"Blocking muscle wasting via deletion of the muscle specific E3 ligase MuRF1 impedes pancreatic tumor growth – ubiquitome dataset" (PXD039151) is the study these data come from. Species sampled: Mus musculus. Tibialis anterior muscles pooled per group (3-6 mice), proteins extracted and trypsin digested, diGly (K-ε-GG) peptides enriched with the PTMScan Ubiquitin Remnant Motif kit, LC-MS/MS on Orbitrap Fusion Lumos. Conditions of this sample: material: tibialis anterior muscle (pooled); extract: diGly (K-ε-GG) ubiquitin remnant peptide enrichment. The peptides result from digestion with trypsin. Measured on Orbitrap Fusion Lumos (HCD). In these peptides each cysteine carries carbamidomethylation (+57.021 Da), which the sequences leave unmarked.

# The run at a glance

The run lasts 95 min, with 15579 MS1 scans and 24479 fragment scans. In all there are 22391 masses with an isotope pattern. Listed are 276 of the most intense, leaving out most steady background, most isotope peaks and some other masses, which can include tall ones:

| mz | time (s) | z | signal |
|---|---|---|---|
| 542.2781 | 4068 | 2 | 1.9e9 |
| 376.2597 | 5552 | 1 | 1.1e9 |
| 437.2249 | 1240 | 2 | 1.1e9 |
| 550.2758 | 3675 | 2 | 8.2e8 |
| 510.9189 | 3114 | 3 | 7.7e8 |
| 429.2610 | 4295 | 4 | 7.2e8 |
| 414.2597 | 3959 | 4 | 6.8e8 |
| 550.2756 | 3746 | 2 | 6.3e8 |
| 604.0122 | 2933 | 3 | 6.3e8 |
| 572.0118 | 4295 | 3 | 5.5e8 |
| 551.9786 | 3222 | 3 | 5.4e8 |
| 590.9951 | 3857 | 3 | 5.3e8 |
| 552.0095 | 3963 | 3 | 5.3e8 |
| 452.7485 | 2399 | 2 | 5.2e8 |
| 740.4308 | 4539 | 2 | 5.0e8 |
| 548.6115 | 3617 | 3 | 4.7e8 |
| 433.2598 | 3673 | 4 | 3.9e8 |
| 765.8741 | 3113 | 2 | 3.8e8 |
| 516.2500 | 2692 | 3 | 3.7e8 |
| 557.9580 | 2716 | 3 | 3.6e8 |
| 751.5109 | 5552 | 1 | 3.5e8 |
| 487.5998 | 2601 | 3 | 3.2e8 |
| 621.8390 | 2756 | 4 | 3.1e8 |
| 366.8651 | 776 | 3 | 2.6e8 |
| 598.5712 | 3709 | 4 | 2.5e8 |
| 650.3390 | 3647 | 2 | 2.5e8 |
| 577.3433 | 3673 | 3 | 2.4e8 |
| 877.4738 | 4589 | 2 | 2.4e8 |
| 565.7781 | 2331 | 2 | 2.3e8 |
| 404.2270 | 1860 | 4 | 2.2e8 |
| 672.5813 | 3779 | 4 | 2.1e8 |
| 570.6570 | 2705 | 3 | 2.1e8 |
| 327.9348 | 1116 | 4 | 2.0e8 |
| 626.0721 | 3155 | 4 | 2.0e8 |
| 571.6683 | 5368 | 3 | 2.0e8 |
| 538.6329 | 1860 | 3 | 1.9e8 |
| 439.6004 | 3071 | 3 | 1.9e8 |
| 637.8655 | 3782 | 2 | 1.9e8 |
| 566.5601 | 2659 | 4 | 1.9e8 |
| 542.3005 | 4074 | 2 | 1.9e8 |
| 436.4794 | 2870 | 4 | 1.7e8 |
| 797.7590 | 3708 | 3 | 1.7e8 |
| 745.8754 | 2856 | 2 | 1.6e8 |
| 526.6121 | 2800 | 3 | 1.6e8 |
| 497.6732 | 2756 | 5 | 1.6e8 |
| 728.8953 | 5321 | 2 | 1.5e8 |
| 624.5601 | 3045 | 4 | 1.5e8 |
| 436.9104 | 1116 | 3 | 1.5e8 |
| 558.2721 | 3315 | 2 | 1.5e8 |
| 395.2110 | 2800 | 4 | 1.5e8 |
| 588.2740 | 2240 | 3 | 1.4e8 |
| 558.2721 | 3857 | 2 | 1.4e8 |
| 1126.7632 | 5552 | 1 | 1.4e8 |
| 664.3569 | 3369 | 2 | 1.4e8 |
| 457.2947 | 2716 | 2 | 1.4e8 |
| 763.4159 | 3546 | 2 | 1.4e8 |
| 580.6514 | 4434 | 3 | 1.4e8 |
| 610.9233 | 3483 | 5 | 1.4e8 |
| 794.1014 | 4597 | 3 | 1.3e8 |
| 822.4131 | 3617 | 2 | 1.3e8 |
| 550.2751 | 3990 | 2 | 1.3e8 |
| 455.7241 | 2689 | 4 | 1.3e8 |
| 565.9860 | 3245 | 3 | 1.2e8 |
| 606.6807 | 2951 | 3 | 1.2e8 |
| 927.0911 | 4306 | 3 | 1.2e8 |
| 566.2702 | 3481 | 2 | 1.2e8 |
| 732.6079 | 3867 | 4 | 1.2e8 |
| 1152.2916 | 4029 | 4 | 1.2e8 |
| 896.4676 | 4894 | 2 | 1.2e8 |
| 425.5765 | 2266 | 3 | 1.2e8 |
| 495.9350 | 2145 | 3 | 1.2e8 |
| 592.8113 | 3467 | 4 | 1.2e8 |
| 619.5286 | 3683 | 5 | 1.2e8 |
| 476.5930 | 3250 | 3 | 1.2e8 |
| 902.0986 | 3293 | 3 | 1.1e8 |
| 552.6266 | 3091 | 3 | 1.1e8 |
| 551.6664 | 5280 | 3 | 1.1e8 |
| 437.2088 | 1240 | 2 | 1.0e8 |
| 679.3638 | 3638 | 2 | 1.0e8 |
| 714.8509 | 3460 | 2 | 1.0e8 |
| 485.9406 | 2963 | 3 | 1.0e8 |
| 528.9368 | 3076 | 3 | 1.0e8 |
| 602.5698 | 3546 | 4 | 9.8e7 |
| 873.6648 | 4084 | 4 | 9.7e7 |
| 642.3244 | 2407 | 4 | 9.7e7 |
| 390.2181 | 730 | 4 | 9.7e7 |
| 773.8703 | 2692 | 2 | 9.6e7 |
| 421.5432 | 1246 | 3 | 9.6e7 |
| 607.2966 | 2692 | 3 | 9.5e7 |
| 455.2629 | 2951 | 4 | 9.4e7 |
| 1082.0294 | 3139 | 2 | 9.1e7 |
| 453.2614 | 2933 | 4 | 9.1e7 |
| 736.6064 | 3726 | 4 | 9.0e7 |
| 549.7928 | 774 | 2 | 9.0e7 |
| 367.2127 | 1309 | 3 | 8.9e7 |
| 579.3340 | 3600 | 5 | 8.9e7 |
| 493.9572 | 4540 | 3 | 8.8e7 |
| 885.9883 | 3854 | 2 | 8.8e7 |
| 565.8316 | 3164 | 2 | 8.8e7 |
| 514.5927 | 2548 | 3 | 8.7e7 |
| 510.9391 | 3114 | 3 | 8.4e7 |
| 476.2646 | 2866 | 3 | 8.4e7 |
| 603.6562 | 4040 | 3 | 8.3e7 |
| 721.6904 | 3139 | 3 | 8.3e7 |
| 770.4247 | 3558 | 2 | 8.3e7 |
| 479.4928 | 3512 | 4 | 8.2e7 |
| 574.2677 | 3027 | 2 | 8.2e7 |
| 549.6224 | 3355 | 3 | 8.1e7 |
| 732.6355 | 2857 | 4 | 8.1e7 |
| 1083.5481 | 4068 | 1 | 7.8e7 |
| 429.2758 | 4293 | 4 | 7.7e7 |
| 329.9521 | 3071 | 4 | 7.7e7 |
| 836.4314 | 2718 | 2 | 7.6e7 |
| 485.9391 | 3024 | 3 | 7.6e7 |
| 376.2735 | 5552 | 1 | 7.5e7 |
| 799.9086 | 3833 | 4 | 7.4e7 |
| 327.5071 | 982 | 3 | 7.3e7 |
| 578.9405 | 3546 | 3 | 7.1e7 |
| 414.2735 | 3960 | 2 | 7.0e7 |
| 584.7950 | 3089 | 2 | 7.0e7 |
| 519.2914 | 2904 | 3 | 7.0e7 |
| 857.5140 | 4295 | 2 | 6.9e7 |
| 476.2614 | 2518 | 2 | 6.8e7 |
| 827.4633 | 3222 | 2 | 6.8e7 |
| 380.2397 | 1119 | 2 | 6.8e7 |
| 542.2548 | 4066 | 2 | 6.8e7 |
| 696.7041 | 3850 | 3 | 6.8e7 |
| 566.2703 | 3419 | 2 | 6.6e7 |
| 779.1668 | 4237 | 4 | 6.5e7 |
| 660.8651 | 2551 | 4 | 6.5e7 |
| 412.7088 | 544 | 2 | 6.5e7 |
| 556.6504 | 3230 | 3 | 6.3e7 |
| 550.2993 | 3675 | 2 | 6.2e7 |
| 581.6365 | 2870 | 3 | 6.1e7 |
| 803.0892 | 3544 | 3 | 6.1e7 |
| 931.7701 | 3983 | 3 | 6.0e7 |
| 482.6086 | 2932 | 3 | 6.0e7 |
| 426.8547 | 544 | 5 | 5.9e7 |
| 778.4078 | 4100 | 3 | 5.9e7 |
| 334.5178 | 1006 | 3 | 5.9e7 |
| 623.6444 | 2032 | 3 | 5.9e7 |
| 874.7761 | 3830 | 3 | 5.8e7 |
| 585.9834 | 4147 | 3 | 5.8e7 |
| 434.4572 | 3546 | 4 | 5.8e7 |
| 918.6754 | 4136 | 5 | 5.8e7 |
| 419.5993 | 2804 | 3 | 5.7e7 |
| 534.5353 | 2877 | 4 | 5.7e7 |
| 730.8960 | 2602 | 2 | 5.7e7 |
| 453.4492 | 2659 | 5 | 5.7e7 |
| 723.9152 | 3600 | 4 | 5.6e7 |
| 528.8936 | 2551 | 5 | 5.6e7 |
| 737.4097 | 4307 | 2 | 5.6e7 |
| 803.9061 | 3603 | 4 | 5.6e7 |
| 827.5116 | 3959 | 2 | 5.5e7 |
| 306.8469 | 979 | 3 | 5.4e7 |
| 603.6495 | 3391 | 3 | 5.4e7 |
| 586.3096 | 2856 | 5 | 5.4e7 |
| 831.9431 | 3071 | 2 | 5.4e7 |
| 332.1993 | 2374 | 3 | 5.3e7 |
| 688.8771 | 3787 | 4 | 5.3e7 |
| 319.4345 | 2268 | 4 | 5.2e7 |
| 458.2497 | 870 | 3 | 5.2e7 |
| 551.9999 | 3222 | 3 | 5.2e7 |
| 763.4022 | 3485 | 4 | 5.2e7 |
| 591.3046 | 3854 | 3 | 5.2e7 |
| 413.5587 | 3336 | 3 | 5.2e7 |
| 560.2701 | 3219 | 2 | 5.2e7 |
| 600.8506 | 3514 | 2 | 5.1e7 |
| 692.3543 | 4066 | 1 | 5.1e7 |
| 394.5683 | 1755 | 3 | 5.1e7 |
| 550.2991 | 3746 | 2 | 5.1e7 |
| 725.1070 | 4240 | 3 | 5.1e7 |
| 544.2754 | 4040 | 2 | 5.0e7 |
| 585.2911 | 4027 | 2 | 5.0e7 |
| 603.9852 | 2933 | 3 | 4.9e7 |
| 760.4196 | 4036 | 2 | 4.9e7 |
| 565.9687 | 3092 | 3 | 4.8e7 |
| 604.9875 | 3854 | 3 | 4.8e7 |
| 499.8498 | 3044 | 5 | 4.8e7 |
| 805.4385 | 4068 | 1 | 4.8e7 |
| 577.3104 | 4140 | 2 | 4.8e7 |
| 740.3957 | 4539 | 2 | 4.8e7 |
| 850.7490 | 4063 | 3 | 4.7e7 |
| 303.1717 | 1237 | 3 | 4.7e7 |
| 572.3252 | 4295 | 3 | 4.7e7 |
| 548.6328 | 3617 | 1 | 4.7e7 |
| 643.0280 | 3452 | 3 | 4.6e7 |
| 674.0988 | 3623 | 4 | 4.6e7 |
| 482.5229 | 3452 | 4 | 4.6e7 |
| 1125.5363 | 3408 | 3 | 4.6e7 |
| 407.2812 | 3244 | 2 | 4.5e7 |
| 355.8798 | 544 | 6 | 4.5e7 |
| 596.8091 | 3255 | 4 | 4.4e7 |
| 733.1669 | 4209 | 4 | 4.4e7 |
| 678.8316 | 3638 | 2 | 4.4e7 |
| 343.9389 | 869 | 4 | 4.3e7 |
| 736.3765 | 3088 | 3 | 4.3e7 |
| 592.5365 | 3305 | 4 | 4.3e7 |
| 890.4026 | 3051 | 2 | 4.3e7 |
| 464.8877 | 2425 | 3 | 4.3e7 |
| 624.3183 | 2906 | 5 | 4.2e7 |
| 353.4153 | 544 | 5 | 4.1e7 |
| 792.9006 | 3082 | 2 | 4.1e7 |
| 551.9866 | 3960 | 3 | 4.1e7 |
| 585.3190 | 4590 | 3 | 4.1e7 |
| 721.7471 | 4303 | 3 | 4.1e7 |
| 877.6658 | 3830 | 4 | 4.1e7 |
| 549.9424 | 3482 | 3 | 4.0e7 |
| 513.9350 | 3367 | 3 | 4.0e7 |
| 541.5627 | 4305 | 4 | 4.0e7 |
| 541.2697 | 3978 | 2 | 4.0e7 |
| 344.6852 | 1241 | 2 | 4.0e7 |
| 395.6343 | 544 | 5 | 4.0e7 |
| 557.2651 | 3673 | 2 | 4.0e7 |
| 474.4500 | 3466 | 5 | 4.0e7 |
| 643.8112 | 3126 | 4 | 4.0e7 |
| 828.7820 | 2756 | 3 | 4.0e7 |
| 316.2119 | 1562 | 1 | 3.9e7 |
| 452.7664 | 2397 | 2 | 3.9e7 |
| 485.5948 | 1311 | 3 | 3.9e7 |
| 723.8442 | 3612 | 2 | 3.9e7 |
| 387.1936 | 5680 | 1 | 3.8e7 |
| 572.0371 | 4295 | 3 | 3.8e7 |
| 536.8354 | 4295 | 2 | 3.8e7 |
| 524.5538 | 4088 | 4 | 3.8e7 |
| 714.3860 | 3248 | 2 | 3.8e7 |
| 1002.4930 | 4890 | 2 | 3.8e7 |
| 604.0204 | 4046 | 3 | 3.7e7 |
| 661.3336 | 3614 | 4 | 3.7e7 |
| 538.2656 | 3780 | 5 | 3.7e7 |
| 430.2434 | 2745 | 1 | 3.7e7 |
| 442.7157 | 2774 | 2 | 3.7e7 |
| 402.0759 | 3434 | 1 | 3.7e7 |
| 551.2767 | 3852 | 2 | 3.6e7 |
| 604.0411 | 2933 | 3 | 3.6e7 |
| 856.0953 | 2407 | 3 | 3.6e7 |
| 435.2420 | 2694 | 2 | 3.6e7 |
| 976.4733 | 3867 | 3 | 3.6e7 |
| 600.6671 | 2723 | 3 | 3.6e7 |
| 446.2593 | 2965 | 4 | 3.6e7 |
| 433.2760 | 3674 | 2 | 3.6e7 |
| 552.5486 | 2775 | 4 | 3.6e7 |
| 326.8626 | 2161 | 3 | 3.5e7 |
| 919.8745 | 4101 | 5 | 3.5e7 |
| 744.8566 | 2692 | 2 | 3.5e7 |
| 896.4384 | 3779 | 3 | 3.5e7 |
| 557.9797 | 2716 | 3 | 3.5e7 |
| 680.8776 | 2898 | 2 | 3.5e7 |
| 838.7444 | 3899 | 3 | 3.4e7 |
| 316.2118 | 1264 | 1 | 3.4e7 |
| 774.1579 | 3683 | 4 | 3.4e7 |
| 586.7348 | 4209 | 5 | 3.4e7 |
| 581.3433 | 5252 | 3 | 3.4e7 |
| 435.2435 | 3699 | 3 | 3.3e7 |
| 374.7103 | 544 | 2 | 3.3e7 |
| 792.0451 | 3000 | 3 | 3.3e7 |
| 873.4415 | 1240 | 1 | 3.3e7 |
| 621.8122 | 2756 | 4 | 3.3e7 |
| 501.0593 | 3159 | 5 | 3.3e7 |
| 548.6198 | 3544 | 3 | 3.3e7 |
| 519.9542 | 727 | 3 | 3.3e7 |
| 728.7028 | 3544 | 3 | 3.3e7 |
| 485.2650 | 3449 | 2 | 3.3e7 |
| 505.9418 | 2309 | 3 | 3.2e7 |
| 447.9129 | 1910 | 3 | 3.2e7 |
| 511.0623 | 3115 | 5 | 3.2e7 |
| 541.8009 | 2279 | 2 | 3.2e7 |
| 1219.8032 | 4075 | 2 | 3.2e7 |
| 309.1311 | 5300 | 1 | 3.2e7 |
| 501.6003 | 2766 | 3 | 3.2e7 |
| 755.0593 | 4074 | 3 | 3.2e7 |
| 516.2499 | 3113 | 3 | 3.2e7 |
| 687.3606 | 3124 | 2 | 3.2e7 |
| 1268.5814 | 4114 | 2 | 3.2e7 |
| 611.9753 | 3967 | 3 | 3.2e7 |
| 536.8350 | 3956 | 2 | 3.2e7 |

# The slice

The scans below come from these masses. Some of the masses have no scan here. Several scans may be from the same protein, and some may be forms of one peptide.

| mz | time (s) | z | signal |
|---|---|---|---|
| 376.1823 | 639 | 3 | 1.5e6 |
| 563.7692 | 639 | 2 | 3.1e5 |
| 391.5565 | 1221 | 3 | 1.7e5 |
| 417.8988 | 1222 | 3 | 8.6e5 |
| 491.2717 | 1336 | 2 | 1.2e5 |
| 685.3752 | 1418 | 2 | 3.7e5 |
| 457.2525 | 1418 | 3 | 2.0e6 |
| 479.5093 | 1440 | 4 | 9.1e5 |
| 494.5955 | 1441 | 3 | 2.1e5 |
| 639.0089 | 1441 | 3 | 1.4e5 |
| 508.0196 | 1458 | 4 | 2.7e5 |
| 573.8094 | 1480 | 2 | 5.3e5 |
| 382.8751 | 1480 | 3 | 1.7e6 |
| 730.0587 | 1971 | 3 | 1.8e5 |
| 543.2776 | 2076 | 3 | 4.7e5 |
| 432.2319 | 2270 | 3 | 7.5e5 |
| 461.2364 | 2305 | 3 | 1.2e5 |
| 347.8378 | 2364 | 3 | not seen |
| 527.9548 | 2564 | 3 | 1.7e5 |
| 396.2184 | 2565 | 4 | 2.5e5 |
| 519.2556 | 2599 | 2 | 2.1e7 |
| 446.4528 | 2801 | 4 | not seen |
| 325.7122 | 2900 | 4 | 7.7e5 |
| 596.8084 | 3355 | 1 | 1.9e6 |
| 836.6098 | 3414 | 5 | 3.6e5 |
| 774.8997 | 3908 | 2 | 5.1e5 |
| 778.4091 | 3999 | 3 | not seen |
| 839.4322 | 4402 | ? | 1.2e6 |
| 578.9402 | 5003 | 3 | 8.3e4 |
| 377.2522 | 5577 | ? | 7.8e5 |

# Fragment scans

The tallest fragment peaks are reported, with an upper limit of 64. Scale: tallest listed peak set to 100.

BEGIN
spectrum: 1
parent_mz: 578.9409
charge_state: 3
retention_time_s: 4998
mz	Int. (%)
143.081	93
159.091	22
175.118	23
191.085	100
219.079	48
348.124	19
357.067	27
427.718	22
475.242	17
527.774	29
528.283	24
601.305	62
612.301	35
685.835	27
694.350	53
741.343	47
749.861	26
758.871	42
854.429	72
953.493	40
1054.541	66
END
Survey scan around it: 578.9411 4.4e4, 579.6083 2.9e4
Marked peaks:
- 159.09: W immonium
- 175.12: y1
- 191.09: a2
- 219.08: b2
- 348.12: b3
- 427.72: y6^2
- 475.24: y3
- 527.77: y8^2
- 601.31: y9^2
- 612.30: y4
- 685.84: y10-17^2
- 694.35: y10^2
- 741.34: y5
- 749.86: y11-18^2
- 758.87: y11^2
- 854.43: y6
- 953.49: y7
- 1054.54: y8
Peptide matches:
1. SMEWFTVIEHYHR 99%

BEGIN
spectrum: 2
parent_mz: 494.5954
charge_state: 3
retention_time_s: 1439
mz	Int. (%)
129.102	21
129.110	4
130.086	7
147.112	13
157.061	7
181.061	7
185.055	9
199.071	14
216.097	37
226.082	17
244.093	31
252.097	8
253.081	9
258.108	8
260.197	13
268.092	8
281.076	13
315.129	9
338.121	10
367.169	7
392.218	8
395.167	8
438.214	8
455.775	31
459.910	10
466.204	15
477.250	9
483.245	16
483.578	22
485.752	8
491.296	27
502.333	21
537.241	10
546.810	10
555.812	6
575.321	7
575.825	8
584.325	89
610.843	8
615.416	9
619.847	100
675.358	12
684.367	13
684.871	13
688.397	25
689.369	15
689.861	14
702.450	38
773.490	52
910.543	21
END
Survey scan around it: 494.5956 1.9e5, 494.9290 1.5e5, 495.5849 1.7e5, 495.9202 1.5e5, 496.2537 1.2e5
Marked peaks:
- 129.10: y1-18
- 130.09: y1-17
- 147.11: y1
- 216.10: a2
- 226.08: b2-18
- 244.09: b2
- 258.11: int(EAG)
- 260.20: y2
- 315.13: b3
- 367.17: int(AHAS)
- 395.17: int(GEAH)
- 455.78: y7^2
- 491.30: y8^2
- 502.33: y3
- 546.81: y9-18^2
- 555.81: y9^2
- 575.32: y10-18^2
- 575.83: y10-18^2+i
- 584.33: y10^2
- 610.84: y11-18^2
- 615.42: y4
- 619.85: y11^2
- 675.36: y12-18^2
- 684.37: y12^2
- 684.87: y12^2+i
- 702.45: y5
- 773.49: y6
- 910.54: y7
Peptide matches:
1. NEAGEAHASIK[GG]IK 99%

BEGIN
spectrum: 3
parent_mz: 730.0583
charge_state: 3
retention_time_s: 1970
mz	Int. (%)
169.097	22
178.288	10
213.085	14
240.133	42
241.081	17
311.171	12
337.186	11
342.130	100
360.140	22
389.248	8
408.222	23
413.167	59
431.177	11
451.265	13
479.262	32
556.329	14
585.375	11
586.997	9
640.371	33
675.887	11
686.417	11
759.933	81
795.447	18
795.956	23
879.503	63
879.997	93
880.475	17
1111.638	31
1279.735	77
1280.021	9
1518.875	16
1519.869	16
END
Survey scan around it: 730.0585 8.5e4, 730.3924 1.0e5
Marked peaks:
- 169.10: int(AP)
- 240.13: int(APA)
- 241.08: b2-18
- 311.17: int(APAA)
- 337.19: int(PAAP)
- 342.13: b3-18
- 360.14: b3
- 389.25: y2
- 408.22: int(PAAPA)
- 413.17: b4-18
- 431.18: b4
- 479.26: int(PAAPAA)
- 556.33: y9^2
- 585.38: y4
- 640.37: y11^2
- 675.89: y12^2
- 686.42: y5
- 759.93: y14^2
- 795.45: y15^2
- 795.96: y15^2+i
- 879.50: y17^2
- 880.00: y17^2+i
- 1111.64: y9
- 1279.74: y11
- 1518.88: y14
- 1519.87: y14+i
Peptide matches:
1. [Acetyl]-SETAPAAPAAPAPAEKTPVK[GG]K 98%

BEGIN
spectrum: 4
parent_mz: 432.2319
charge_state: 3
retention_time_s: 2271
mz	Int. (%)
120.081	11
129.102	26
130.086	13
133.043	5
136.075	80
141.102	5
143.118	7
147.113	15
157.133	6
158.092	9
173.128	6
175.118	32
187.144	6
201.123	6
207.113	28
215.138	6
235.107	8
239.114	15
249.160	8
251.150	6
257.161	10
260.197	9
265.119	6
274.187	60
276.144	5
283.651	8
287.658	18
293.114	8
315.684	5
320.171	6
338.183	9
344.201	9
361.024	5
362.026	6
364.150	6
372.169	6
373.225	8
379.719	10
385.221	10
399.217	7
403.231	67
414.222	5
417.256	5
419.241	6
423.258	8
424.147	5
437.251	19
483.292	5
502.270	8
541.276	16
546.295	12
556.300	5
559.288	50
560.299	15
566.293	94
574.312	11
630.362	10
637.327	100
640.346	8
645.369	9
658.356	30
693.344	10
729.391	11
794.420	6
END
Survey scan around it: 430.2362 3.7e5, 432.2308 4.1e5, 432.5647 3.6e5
Marked peaks:
- 136.08: Y immonium
- 158.09: y1-17
- 175.12: y1
- 207.11: int(AY-28)
- 235.11: int(AY)
- 257.16: y2-17
- 265.12: int(YE-28)
- 274.19: y2
- 283.65: y4^2
- 293.11: int(YE)
- 364.15: int(AYE)
- 373.23: b3
- 385.22: y3-18
- 403.23: y3
- 502.27: b4
- 541.28: b5-18
- 559.29: b5
- 566.29: y4
- 630.36: a6
- 637.33: y5
- 640.35: b6-18
- 658.36: b6
- 729.39: b7
Peptide matches:
1. KMIEGVAYEVR 99%
Probably co-isolated: HTVVHLACM[Oxidation]CHSFHYIK, 5+, precursor 432.01. Ions: y1 147.11, b2 239.11, y2 260.20, b3 338.18, y3 423.26, b4 437.25, b5 574.31, y6 794.42

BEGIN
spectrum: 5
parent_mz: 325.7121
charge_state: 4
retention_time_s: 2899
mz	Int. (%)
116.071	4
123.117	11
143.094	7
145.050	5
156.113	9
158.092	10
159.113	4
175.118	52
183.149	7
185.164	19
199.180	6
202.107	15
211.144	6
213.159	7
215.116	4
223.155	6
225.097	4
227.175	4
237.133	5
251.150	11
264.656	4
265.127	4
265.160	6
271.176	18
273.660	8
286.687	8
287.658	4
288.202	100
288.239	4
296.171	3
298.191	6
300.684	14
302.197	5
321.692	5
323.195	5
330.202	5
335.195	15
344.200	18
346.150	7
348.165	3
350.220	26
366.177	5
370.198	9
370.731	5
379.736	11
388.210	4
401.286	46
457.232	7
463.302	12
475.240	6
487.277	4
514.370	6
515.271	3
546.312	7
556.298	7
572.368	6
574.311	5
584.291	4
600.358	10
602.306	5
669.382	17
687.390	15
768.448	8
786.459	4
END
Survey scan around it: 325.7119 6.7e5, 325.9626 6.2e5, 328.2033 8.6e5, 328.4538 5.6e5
Marked peaks:
- 158.09: y1-17
- 175.12: y1
- 185.16: a2
- 199.18: int(II-28)
- 213.16: b2
- 223.16: int(HI-28)
- 225.10: int(HS)
- 227.18: int(II)
- 237.13: int(VH)
- 251.15: int(HI)
- 271.18: y2-17
- 288.20: y2
- 300.68: b5^2
- 335.20: b6-18^2
- 344.20: b6^2
- 350.22: b3
- 388.21: int(HIH)
- 401.29: y3
- 463.30: b4
- 475.24: int(HIHS)
- 487.28: int(VHIH)
- 514.37: y4
- 572.37: a5
- 600.36: b5
- 669.38: b6-18
- 687.39: b6
- 768.45: b7-18
- 786.46: b7
Peptide matches:
1. IVHIHSVIILR 99%

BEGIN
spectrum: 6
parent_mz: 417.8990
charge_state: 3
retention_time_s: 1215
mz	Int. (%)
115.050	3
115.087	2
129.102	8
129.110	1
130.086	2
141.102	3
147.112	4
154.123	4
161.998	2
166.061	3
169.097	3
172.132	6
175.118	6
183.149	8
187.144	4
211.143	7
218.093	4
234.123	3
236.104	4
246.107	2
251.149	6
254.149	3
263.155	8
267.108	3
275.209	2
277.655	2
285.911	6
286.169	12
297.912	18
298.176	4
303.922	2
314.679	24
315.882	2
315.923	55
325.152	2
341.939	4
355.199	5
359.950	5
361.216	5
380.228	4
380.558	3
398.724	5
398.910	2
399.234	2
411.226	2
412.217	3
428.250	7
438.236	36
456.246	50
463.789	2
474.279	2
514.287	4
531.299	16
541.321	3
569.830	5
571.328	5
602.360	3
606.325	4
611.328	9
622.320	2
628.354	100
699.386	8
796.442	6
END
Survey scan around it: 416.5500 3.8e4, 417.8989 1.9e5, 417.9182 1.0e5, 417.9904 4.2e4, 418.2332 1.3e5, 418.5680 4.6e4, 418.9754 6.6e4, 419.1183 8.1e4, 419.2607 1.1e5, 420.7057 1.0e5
Marked peaks:
- 141.10: int(PA-28)
- 169.10: int(PA)
- 175.12: y1
- 183.15: a2
- 211.14: b2
- 246.11: int(SGT)
- 298.18: b3
- 314.68: y4^2
- 355.20: b4
- 398.72: y6^2
- 412.22: p-17^3
- 428.25: a5
- 438.24: b5-18
- 456.25: b5
- 531.30: y3
- 606.33: b7-18
- 611.33: y4-17
- 628.35: y4
- 699.39: y5
- 796.44: y6
Peptide matches:
1. PLSGTPAPNK[GG]R 99%

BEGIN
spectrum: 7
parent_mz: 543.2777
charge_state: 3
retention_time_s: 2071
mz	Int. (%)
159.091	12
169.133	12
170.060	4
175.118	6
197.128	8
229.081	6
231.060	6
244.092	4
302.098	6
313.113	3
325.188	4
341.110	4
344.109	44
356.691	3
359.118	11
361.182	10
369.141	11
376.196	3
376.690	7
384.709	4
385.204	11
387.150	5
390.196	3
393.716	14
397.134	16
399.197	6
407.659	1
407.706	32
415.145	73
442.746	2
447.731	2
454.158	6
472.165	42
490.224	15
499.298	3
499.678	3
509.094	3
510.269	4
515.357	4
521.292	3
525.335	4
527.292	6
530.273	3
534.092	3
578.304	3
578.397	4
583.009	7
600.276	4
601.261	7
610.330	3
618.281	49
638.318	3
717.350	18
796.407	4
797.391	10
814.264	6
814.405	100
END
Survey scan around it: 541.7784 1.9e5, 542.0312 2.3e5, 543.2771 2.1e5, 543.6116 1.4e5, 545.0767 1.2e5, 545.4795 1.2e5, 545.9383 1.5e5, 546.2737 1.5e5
Marked peaks:
- 159.09: W immonium
- 169.13: int(PV-28)
- 175.12: y1
- 197.13: int(PV)
- 325.19: int(PVQ)
- 361.18: y3
- 399.20: b6-17^2
- 407.71: b6^2
- 447.73: b7-17^2
- 490.22: y4
- 527.29: int(K[GG]NGL)
- 530.27: b3
- 600.28: y5-18
- 601.26: y5-17
- 618.28: y5
- 717.35: y6
- 796.41: b6-18
- 797.39: b6-17
- 814.41: p^2
Peptide matches:
1. WTK[GG]NGLPVQEGER 99%

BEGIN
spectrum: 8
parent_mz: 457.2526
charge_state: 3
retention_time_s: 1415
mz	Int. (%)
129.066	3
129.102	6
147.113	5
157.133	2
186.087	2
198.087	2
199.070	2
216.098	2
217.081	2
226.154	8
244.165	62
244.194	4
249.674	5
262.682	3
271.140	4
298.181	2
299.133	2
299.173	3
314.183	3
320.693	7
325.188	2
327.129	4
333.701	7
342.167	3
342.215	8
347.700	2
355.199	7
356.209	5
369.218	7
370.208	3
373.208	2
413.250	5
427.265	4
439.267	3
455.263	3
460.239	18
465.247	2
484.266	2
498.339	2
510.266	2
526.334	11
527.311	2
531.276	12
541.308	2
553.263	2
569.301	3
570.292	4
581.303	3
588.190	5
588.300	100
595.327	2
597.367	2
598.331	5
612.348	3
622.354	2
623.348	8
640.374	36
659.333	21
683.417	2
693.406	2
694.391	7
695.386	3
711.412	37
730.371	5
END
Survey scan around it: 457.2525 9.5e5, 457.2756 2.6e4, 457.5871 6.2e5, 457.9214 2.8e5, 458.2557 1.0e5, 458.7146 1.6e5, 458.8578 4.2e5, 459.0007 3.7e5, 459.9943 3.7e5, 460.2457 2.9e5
Marked peaks:
- 129.07: int(AG)
- 129.10: y1-18
- 147.11: y1
- 186.09: int(NA)
- 198.09: int(GAS-18)
- 199.07: int(SE-18)
- 216.10: int(GAS)
- 217.08: int(SE)
- 226.15: y2-18
- 244.17: y2
- 271.14: int(AAGA)
- 299.17: int(AIN)
- 314.18: int(K[GG]A)
- 320.69: b5^2
- 325.19: b2-17
- 342.22: b2
- 347.70: b6-17^2
- 355.20: y3-18
- 356.21: b6^2
- 370.21: int(AINA)
- 373.21: y3
- 413.25: b3
- 427.27: int(K[GG]AI)
- 460.24: y4
- 498.34: a4
- 526.33: b4
- 531.28: y5
- 541.31: int(K[GG]AIN)
- 570.29: y6-18
- 588.30: y6
- 623.35: b5-17
- 640.37: b5
- 659.33: y7
- 683.42: a6
- 693.41: b6-18
- 694.39: b6-17
- 711.41: b6
- 730.37: y8
Peptide matches:
1. VK[GG]AINAAGASEPK 99%

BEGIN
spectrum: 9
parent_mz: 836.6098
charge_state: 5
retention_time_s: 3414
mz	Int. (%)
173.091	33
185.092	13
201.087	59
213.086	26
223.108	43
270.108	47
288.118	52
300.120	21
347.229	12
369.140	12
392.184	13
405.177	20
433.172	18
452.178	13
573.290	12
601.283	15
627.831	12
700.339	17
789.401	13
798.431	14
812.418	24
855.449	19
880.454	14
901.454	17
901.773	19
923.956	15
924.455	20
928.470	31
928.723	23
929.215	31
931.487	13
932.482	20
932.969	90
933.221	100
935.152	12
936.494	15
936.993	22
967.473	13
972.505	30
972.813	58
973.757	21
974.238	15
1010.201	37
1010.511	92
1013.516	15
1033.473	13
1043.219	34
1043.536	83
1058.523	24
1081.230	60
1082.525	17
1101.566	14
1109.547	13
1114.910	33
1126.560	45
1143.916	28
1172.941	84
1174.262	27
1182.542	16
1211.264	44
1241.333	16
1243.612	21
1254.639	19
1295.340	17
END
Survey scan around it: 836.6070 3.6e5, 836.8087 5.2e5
Marked peaks:
- 173.09: a2
- 201.09: b2
- 270.11: b3-18
- 288.12: b3
- 347.23: y3
- 433.17: b4-18
- 627.83: y12^2
- 812.42: y8
- 936.49: y17^2
- 936.99: y17^2+i
- 1126.56: y11
- 1254.64: y12
Peptide matches:
1. AESYPDSSTLVIDVAERDDSGVYNINLKNEAGEAHASIK as its M+1 isotope 50%
2. AESYPDSSTLVIDVAERDDSGVYNIN[Deamidated]LKNEAGEAHASIK 5%

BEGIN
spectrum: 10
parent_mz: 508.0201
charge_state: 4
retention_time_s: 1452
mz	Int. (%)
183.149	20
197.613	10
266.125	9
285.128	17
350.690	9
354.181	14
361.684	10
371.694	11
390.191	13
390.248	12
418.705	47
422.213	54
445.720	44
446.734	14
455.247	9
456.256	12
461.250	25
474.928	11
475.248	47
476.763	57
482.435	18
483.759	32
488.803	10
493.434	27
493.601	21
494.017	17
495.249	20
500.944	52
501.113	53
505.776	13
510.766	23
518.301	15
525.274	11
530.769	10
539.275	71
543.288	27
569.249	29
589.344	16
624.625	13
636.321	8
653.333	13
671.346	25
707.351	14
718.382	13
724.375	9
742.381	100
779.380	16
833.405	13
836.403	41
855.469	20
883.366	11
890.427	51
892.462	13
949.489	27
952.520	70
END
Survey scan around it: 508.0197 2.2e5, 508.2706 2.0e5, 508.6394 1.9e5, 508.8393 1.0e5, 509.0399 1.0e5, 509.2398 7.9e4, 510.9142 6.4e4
Marked peaks:
- 354.18: b6^2
- 371.69: y7^2
- 418.71: b7^2
- 456.26: y4
- 475.25: b8^2
- 476.76: y9^2
- 525.27: b14^3
- 530.77: b9-17^2
- 539.28: b9^2
- 543.29: y5
- 636.32: b5
- 653.33: y6-18
- 671.35: y6
- 707.35: b6
- 724.38: y7-18
- 742.38: y7
- 836.40: b7
- 855.47: y8
- 949.49: b8
- 952.52: y9
Peptide matches:
1. K[GG]GQHAAEIQPLAQSHATK 99%
Probably co-isolated: HQGVM[Oxidation]VGM[Oxidation]GQKDSYVGDEAQSKR, 5+, precursor 508.64. Ions: b2 266.13, y3 390.25, b4 422.21, y4 518.30, b5 569.25, y5 589.34, y6 718.38, y7 833.41, y8 890.43

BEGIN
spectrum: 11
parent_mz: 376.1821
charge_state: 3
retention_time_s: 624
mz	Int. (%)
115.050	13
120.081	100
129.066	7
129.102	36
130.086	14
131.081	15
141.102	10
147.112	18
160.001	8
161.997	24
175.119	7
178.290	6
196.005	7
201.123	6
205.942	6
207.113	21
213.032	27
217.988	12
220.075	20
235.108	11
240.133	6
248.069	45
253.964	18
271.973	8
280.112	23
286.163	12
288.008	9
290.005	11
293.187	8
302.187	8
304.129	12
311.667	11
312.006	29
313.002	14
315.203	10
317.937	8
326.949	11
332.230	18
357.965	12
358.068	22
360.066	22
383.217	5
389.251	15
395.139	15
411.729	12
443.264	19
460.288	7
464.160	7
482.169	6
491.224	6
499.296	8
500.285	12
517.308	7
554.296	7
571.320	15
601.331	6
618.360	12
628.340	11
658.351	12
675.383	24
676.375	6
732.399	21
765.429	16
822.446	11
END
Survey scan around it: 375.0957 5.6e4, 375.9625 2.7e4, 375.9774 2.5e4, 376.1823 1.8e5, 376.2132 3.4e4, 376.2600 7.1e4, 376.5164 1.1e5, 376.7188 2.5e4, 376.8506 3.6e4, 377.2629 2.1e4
Marked peaks:
- 120.08: F immonium
- 129.10: y1-18
- 130.09: y1-17
- 147.11: y1
- 220.08: a2
- 248.07: b2
- 389.25: y2
- 395.14: b3
- 464.16: b4-18
- 482.17: b4
- 491.22: int(FSQQ)
- 499.30: y3-18
- 500.29: y3-17
- 517.31: y3
- 628.34: y4-17
- 732.40: y5
Peptide matches:
1. SCFSQQK[GG]K 99%

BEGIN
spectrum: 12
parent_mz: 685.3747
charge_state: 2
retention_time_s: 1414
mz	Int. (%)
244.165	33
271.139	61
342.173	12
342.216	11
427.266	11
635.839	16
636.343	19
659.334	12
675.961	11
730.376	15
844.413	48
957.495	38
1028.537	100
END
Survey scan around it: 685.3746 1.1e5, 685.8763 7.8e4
The same neutral mass as scan 8, at another charge and at about the same time. The peaks in common include that scan's b2, y2, y7 and y8.
Marked peaks:
- 244.17: y2
- 271.14: int(AAGA)
- 342.22: b2
- 427.27: int(K[GG]AI)
- 635.84: y12^2
- 636.34: y12^2+i
- 659.33: y7
- 730.38: y8
- 844.41: y9
- 957.50: y10
- 1028.54: y11
Peptide matches:
1. VK[GG]AINAAGASEPK 99%

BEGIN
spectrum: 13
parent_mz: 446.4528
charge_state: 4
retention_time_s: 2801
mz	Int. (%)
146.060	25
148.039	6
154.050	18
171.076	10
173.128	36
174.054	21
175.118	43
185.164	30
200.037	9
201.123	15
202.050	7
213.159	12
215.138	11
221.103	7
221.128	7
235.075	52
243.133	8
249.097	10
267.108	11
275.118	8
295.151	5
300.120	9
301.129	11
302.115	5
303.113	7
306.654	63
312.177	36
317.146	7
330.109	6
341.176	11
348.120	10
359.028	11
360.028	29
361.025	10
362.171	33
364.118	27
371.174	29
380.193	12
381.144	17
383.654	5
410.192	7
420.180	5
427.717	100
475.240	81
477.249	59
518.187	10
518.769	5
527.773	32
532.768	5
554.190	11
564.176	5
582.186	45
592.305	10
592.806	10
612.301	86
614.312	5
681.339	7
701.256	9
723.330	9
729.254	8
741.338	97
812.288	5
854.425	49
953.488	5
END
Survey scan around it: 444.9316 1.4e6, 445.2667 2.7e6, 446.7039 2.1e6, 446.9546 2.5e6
Against scan 1, this peptide measures about 47.98 Da heavier. Recurring here: scan 1's y1, y3, y4, y5, y6, y6^2, y7 and y8^2.
Marked peaks:
- 171.08: b2-64
- 173.13: int(TV-28)
- 175.12: y1
- 185.16: int(VI-28)
- 201.12: int(TV)
- 213.16: int(VI)
- 215.14: int(IE-28)
- 235.08: b2
- 243.13: int(IE)
- 249.10: int(EH-18)
- 267.11: int(EH)
- 295.15: y2-17
- 300.12: b3-64
- 301.13: int(HY)
- 306.65: y4^2
- 312.18: y2
- 330.11: int(EW[Dioxidation]-18)
- 348.12: int(EW[Dioxidation])
- 362.17: y5-18^2
- 364.12: b3
- 371.17: y5^2
- 380.19: int(IEH)
- 427.72: y6^2
- 475.24: y3
- 477.25: y7^2
- 518.19: b4-64
- 518.77: y8-18^2
- 527.77: y8^2
- 554.19: a4
- 564.18: b4-18
- 582.19: b4
- 592.31: y9-18^2
- 592.81: y9-18^2+i
- 612.30: y4
- 701.26: a5
- 723.33: y5-18
- 729.25: b5
- 741.34: y5
- 812.29: b6-18
- 854.43: y6
- 953.49: y7
Peptide matches:
1. SM[Oxidation]EW[Dioxidation]FTVIEHYHR 90%

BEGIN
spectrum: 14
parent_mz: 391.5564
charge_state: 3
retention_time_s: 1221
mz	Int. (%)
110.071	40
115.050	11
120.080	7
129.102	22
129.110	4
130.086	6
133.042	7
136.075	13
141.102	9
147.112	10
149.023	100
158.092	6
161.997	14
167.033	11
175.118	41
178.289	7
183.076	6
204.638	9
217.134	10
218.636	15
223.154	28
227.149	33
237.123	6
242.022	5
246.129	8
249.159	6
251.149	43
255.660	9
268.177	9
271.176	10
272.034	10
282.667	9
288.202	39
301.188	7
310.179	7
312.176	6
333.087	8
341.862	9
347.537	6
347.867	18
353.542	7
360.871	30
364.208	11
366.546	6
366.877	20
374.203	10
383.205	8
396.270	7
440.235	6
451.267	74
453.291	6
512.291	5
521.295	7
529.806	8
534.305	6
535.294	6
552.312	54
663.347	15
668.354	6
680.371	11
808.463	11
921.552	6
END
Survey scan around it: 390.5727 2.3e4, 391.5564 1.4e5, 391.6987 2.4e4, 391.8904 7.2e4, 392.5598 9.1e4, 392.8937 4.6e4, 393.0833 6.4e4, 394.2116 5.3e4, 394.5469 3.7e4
Marked peaks:
- 110.07: H immonium
- 136.08: Y immonium
- 158.09: y1-17
- 175.12: y1
- 223.15: a2
- 251.15: b2
- 271.18: y2-17
- 288.20: y2
- 451.27: y3
- 534.31: y4-18
- 552.31: y4
- 663.35: y5-17
- 680.37: y5
Peptide matches:
1. HLK[GG]QTYIR 99%

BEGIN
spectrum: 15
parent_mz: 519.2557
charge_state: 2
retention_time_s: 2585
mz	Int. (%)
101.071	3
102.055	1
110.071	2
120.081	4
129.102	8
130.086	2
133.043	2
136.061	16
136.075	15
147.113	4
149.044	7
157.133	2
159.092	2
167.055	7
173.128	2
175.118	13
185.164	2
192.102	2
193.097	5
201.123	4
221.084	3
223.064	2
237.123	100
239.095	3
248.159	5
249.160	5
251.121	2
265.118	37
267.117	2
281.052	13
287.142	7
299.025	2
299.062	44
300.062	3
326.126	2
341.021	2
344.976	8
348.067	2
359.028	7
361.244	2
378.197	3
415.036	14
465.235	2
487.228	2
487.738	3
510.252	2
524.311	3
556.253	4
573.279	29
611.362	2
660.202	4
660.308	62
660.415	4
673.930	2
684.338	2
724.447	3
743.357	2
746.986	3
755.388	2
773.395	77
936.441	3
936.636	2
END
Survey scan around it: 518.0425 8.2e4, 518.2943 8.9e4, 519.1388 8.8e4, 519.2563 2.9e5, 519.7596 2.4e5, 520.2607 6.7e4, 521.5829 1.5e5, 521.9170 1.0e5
Marked peaks:
- 136.08: Y immonium
- 159.09: W immonium
- 173.13: int(IS-28)
- 175.12: y1
- 201.12: int(IS)
- 237.12: a2
- 265.12: b2
- 287.14: y4^2
- 378.20: b3
- 465.24: b4
- 510.25: p-18^2
- 556.25: y4-17
- 573.28: y4
- 660.31: y5
- 755.39: y6-18
- 773.40: y6
- 936.44: y7
Peptide matches:
1. TYISPWDR 99%

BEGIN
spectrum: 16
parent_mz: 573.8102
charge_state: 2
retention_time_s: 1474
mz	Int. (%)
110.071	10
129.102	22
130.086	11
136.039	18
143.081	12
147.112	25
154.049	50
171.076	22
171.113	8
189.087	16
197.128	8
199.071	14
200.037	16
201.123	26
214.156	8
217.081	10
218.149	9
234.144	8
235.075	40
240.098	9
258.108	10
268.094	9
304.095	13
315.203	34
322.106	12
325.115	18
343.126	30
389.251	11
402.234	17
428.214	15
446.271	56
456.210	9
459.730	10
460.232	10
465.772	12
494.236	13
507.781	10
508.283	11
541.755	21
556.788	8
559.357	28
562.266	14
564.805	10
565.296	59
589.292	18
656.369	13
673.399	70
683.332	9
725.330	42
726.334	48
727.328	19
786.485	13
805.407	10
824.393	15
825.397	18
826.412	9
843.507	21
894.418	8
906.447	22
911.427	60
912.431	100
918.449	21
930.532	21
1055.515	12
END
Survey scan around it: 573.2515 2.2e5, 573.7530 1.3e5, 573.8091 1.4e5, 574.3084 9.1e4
Marked peaks:
- 129.10: y1-18
- 130.09: y1-17
- 147.11: y1
- 189.09: a2
- 199.07: b2-18
- 217.08: b2
- 343.13: b4-18
- 389.25: y2
- 446.27: y3
- 456.21: b5-18
- 465.77: y8^2
- 559.36: y4
- 564.81: p-18^2
- 565.30: p-17^2
- 656.37: y5-17
- 673.40: y5
- 683.33: b7-18
- 786.49: y6
- 843.51: y7
- 930.53: y8
Peptide matches:
1. ESSGLNLGK[GG]K 99%
Probably co-isolated: SM[Oxidation]SVYCSPAK, 2+, precursor 573.25. Ions: y2 218.15, b2 235.08, y3 315.20, b3 322.11, y4 402.23, y5 562.27, y6 725.33, y7 824.39, y8 911.43

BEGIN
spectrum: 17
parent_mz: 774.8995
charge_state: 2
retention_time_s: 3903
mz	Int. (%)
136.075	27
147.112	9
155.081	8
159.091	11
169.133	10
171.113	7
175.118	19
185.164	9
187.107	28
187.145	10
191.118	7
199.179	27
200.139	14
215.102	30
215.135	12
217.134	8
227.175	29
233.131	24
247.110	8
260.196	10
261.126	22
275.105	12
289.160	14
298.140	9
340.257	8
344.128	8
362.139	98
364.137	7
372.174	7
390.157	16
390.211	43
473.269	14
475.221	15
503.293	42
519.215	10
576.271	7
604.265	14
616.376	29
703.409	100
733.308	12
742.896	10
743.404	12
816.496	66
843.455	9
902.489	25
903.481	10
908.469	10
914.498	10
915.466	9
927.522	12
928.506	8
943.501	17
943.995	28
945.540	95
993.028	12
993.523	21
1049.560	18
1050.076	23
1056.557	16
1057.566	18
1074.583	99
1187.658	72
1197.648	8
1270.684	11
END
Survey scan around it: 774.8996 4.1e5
Marked peaks:
- 175.12: y1
- 187.11: a2
- 199.18: int(LL-28)
- 215.10: b2
- 227.18: int(LL)
- 233.13: int(M[Oxidation]L-28)
- 247.11: int(VM[Oxidation])
- 261.13: int(M[Oxidation]L)
- 289.16: y2
- 298.14: b3-64
- 344.13: b3-18
- 362.14: b3
- 372.17: int(LEE)
- 390.21: y3
- 473.27: y8^2
- 475.22: b4
- 503.29: y4
- 519.22: int(M[Oxidation]LEE)
- 576.27: a5
- 604.27: b5
- 616.38: y5
- 703.41: y6
- 733.31: b6
- 742.90: p-64^2
- 743.40: p-64^2+i
- 816.50: y7
- 927.52: y8-18
- 928.51: y8-17
- 945.54: y8
- 1056.56: y9-18
- 1057.57: y9-17
- 1074.58: y9
- 1187.66: y10
Peptide matches:
1. DVM[Oxidation]LEELSLLTNR 99%

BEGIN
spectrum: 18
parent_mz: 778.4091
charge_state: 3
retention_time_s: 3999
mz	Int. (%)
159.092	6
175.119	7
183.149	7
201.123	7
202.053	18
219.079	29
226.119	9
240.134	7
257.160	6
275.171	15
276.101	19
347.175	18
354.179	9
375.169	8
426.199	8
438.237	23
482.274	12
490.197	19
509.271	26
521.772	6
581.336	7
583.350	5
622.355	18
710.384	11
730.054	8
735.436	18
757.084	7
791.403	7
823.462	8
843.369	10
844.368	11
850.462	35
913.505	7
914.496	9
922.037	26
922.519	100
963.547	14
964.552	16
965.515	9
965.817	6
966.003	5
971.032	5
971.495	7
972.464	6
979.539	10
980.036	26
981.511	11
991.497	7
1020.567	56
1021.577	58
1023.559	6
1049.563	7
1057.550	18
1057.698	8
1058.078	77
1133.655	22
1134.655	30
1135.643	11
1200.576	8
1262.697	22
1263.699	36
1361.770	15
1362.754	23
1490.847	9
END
Marked peaks:
- 201.12: y2-17
- 219.08: b2
- 257.16: y3-18
- 275.17: y3
- 276.10: b3
- 347.18: a4
- 375.17: b4
- 426.20: b5-64
- 438.24: y4
- 482.27: y9^2
- 490.20: b5
- 509.27: y5
- 622.36: y6
- 735.44: y7
- 850.46: y8
- 913.51: y17-18^2
- 922.52: y17^2
- 963.55: y9
- 964.55: y9+i
- 971.03: y18-18^2
- 971.50: y18-17^2
- 972.46: b9
- 980.04: y18^2
- 1020.57: y10
- 1021.58: y10+i
- 1049.56: y20-17^2
- 1058.08: y20^2
- 1133.66: y11
- 1134.66: y11+i
- 1200.58: b11
- 1262.70: y12
- 1361.77: y13
Peptide matches:
1. AM[Oxidation]GVDPQ[Deamidated]QKVELGIDLLAYGAK 35%
2. AM[Oxidation]GVDPQQ[Deamidated]KVELGIDLLAYGAK 35%

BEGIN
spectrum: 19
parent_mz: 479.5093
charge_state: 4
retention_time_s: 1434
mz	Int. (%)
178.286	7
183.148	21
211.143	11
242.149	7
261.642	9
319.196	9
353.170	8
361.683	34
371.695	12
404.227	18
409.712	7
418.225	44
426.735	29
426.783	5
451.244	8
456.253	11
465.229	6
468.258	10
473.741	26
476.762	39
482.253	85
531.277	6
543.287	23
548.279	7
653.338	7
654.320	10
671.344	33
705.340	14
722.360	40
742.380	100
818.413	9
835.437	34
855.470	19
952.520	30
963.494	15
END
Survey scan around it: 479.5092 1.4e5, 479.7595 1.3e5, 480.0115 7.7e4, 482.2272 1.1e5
Compared with scan 10, the neutral mass is about 114.04 Da lighter. The peaks in common include scan 10's y4, y5, y6, y7, y7^2, y8, y9 and y9^2. Shifted by that mass, divided by the ion's charge: that scan's b7 to 722.36, b7^2 to 361.68, b8 to 835.44, b8^2 to 418.23, b9^2 to 482.25.
Marked peaks:
- 183.15: int(PL-28)
- 211.14: int(PL)
- 242.15: int(IQ)
- 261.64: b5^2
- 319.20: y3
- 353.17: b7-17^2
- 361.68: b7^2
- 371.70: y7^2
- 409.71: b8-17^2
- 418.23: b8^2
- 451.24: b4
- 456.25: y4
- 468.26: y9-17^2
- 473.74: b9-17^2
- 476.76: y9^2
- 482.25: b9^2
- 543.29: y5
- 653.34: y6-18
- 654.32: y6-17
- 671.34: y6
- 705.34: b7-17
- 722.36: b7
- 742.38: y7
- 818.41: b8-17
- 835.44: b8
- 855.47: y8
- 952.52: y9
- 963.49: b9
Peptide matches:
1. KGQHAAEIQPLAQSHATK 99%

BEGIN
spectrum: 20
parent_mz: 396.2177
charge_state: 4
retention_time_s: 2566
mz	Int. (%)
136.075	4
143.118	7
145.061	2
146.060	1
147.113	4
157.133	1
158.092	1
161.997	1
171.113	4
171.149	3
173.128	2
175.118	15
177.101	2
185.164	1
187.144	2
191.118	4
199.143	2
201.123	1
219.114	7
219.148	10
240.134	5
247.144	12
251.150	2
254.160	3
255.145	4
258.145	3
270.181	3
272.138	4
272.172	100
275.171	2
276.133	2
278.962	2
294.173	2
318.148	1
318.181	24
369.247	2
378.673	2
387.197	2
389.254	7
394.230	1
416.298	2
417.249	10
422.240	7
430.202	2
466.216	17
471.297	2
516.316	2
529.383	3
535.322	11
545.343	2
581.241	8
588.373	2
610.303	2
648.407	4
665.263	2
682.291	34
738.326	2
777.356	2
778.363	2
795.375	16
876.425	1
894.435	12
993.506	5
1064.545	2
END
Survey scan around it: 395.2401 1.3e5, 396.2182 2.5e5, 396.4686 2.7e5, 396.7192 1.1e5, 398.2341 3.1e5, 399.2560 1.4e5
Marked peaks:
- 143.12: int(AV-28)
- 158.09: y1-17
- 171.11: int(AV)
- 171.15: int(VV-28)
- 175.12: y1
- 191.12: int(FA-28)
- 199.14: int(VV)
- 219.11: int(FA)
- 219.15: a2
- 247.14: b2
- 254.16: y2-18
- 255.15: y2-17
- 270.18: int(AVV)
- 272.17: y2
- 318.18: b3
- 387.20: y3
- 389.25: a4
- 417.25: b4
- 430.20: int(TDGR)
- 466.22: int(DGRH)
- 516.32: b5
Peptide matches:
1. VFAVVITDGRHDPR 99%

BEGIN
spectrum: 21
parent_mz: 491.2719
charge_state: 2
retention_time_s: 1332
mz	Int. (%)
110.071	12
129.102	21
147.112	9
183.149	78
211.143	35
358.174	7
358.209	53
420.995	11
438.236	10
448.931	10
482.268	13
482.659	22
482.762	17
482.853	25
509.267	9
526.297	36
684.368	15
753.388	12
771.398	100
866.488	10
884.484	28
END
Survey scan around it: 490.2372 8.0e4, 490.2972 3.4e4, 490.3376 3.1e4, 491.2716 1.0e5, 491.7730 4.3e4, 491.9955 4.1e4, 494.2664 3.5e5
Against scan 6, this peptide measures about 270.15 Da lighter. Recurring here: that scan's b2. Shifted by that mass: scan 6's y4 to 358.21 (y3 here), y6 to 526.30 (y5 here).
Marked peaks:
- 129.10: y1-18
- 147.11: y1
- 183.15: a2
- 211.14: b2
- 358.21: y3
- 438.24: b5-18
- 482.27: p-18^2
- 482.76: p-17^2
- 509.27: y5-17
- 526.30: y5
- 684.37: y7
- 753.39: y8-18
- 771.40: y8
- 884.48: y9
Peptide matches:
1. PLSGTPAPNK 99%

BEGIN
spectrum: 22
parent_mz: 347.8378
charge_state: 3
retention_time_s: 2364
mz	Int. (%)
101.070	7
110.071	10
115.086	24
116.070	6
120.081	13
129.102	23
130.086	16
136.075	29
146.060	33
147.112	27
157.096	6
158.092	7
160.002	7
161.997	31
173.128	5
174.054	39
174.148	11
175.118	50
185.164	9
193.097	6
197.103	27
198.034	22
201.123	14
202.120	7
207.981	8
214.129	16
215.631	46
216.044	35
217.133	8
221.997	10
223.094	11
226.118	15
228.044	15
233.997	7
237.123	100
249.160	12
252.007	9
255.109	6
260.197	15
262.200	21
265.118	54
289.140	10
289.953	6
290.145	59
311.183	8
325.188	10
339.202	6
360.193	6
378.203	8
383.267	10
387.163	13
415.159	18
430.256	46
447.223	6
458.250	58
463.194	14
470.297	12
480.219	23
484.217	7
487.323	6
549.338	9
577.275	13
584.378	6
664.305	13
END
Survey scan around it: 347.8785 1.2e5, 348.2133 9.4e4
Against scan 15, this peptide measures about 3.99 Da heavier. Recurring here: that scan's b2, b3 and y1. Shifted by that mass, divided by the ion's charge: scan 15's y4 to 577.28, y4^2 to 289.14, y5 to 664.31.
Marked peaks:
- 136.08: Y immonium
- 158.09: y1-17
- 175.12: y1
- 237.12: a2
- 265.12: b2
- 289.14: y4^2
- 290.15: y2
- 360.19: b3-18
- 378.20: b3
- 447.22: b4-18
- 463.19: y3-17
- 480.22: y3
- 577.28: y4
- 664.31: y5
Peptide matches:
1. TYISPW[Trp->Kynurenin]DR 90%

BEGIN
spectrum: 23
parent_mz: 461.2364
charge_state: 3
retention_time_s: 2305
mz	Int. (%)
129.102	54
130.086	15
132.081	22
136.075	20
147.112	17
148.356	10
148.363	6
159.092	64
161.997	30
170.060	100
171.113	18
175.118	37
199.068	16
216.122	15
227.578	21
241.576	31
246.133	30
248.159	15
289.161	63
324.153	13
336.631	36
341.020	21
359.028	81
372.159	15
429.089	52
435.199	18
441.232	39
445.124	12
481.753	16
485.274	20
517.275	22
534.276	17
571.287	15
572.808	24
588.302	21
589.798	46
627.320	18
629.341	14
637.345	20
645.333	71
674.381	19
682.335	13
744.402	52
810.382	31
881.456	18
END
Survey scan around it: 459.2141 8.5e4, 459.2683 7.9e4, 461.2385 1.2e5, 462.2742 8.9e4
Marked peaks:
- 159.09: W immonium
- 175.12: y1
- 289.16: y2
- 441.23: y7^2
- 481.75: y8-18^2
- 517.28: y4
- 534.28: y9^2
- 589.80: y10-17^2
- 627.32: y5-18
- 645.33: y5
- 744.40: y6
- 881.46: y7
Peptide matches:
1. WQSVHVQIDNR 99%

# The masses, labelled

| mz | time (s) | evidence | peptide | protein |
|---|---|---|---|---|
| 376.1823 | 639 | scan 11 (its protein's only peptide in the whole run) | SCFSQQK[GG]K | Dtna (rests on one peptide) |
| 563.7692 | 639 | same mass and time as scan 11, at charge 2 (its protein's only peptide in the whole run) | SCFSQQK[GG]K | Dtna (rests on one peptide) |
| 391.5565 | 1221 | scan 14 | HLK[GG]QTYIR | Mybpc1 |
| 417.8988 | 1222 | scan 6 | PLSGTPAPNK[GG]R | Myoz1 |
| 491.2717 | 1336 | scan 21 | PLSGTPAPNK | Myoz1 |
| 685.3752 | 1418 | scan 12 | VK[GG]AINAAGASEPK | Mybpc1 |
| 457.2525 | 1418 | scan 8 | VK[GG]AINAAGASEPK | Mybpc1 |
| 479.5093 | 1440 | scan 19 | KGQHAAEIQPLAQSHATK | Mb |
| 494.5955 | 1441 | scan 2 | NEAGEAHASIK[GG]IK | Mybpc1 |
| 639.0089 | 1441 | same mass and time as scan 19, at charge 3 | KGQHAAEIQPLAQSHATK | Mb |
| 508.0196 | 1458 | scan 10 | K[GG]GQHAAEIQPLAQSHATK | Mb |
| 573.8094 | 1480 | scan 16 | ESSGLNLGK[GG]K | Myoz1 |
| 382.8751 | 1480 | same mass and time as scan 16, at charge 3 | ESSGLNLGK[GG]K | Myoz1 |
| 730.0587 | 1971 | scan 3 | [Acetyl]-SETAPAAPAAPAPAEKTPVK[GG]K | H1-4 |
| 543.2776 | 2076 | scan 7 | WTK[GG]NGLPVQEGER | Mybpc1 |
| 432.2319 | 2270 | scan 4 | KMIEGVAYEVR | Mybpc1 |
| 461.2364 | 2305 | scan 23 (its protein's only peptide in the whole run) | WQSVHVQIDNR | Dst (rests on one peptide) |
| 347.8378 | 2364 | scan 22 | TYISPW[Trp->Kynurenin]DR | Myoz1 |
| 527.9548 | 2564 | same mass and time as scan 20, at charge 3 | VFAVVITDGRHDPR | Col6a2 |
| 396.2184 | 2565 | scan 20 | VFAVVITDGRHDPR | Col6a2 |
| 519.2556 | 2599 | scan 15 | TYISPWDR | Myoz1 |
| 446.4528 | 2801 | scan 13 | SM[Oxidation]EW[Dioxidation]FTVIEHYHR | Mybpc1 |
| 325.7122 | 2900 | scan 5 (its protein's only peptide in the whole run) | IVHIHSVIILR | Brcc3dc (or a close relative) (rests on one peptide) |
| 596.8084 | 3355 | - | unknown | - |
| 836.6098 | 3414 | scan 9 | AESYPDSSTLVIDVAERDDSGVYNINLKNEAGEAHASIK as its M+1 isotope (uncertain) | Mybpc1, if the peptide is right |
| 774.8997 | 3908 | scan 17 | DVM[Oxidation]LEELSLLTNR | Myoz1 |
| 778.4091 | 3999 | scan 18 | AM[Oxidation]GVDPQ[Deamidated]QKVELGIDLLAYGAK (only a guess) | Myoz1, if the peptide is right |
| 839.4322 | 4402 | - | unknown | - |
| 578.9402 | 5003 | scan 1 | SMEWFTVIEHYHR | Mybpc1 |
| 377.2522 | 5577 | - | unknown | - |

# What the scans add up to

- Scans 1, 2, 4, 7, 8, 12, 13 and 14: 6 peptides of Myosin-binding protein C, slow-type (Mybpc1, A0A571BEN1). These scans cover residues 451-463, 590-602, 670-680, 779-791, 813-820 and 944-956 of its 1139 residues. Scan 9 may belong here too.
- Scans 6, 15, 16, 17, 21 and 22: 5 peptides of Myozenin-1 (Myoz1, Q9JK37). These scans cover residues 2-12, 28-37, 43-55 and 180-187 of its 296 residues. Scan 18 may belong here too.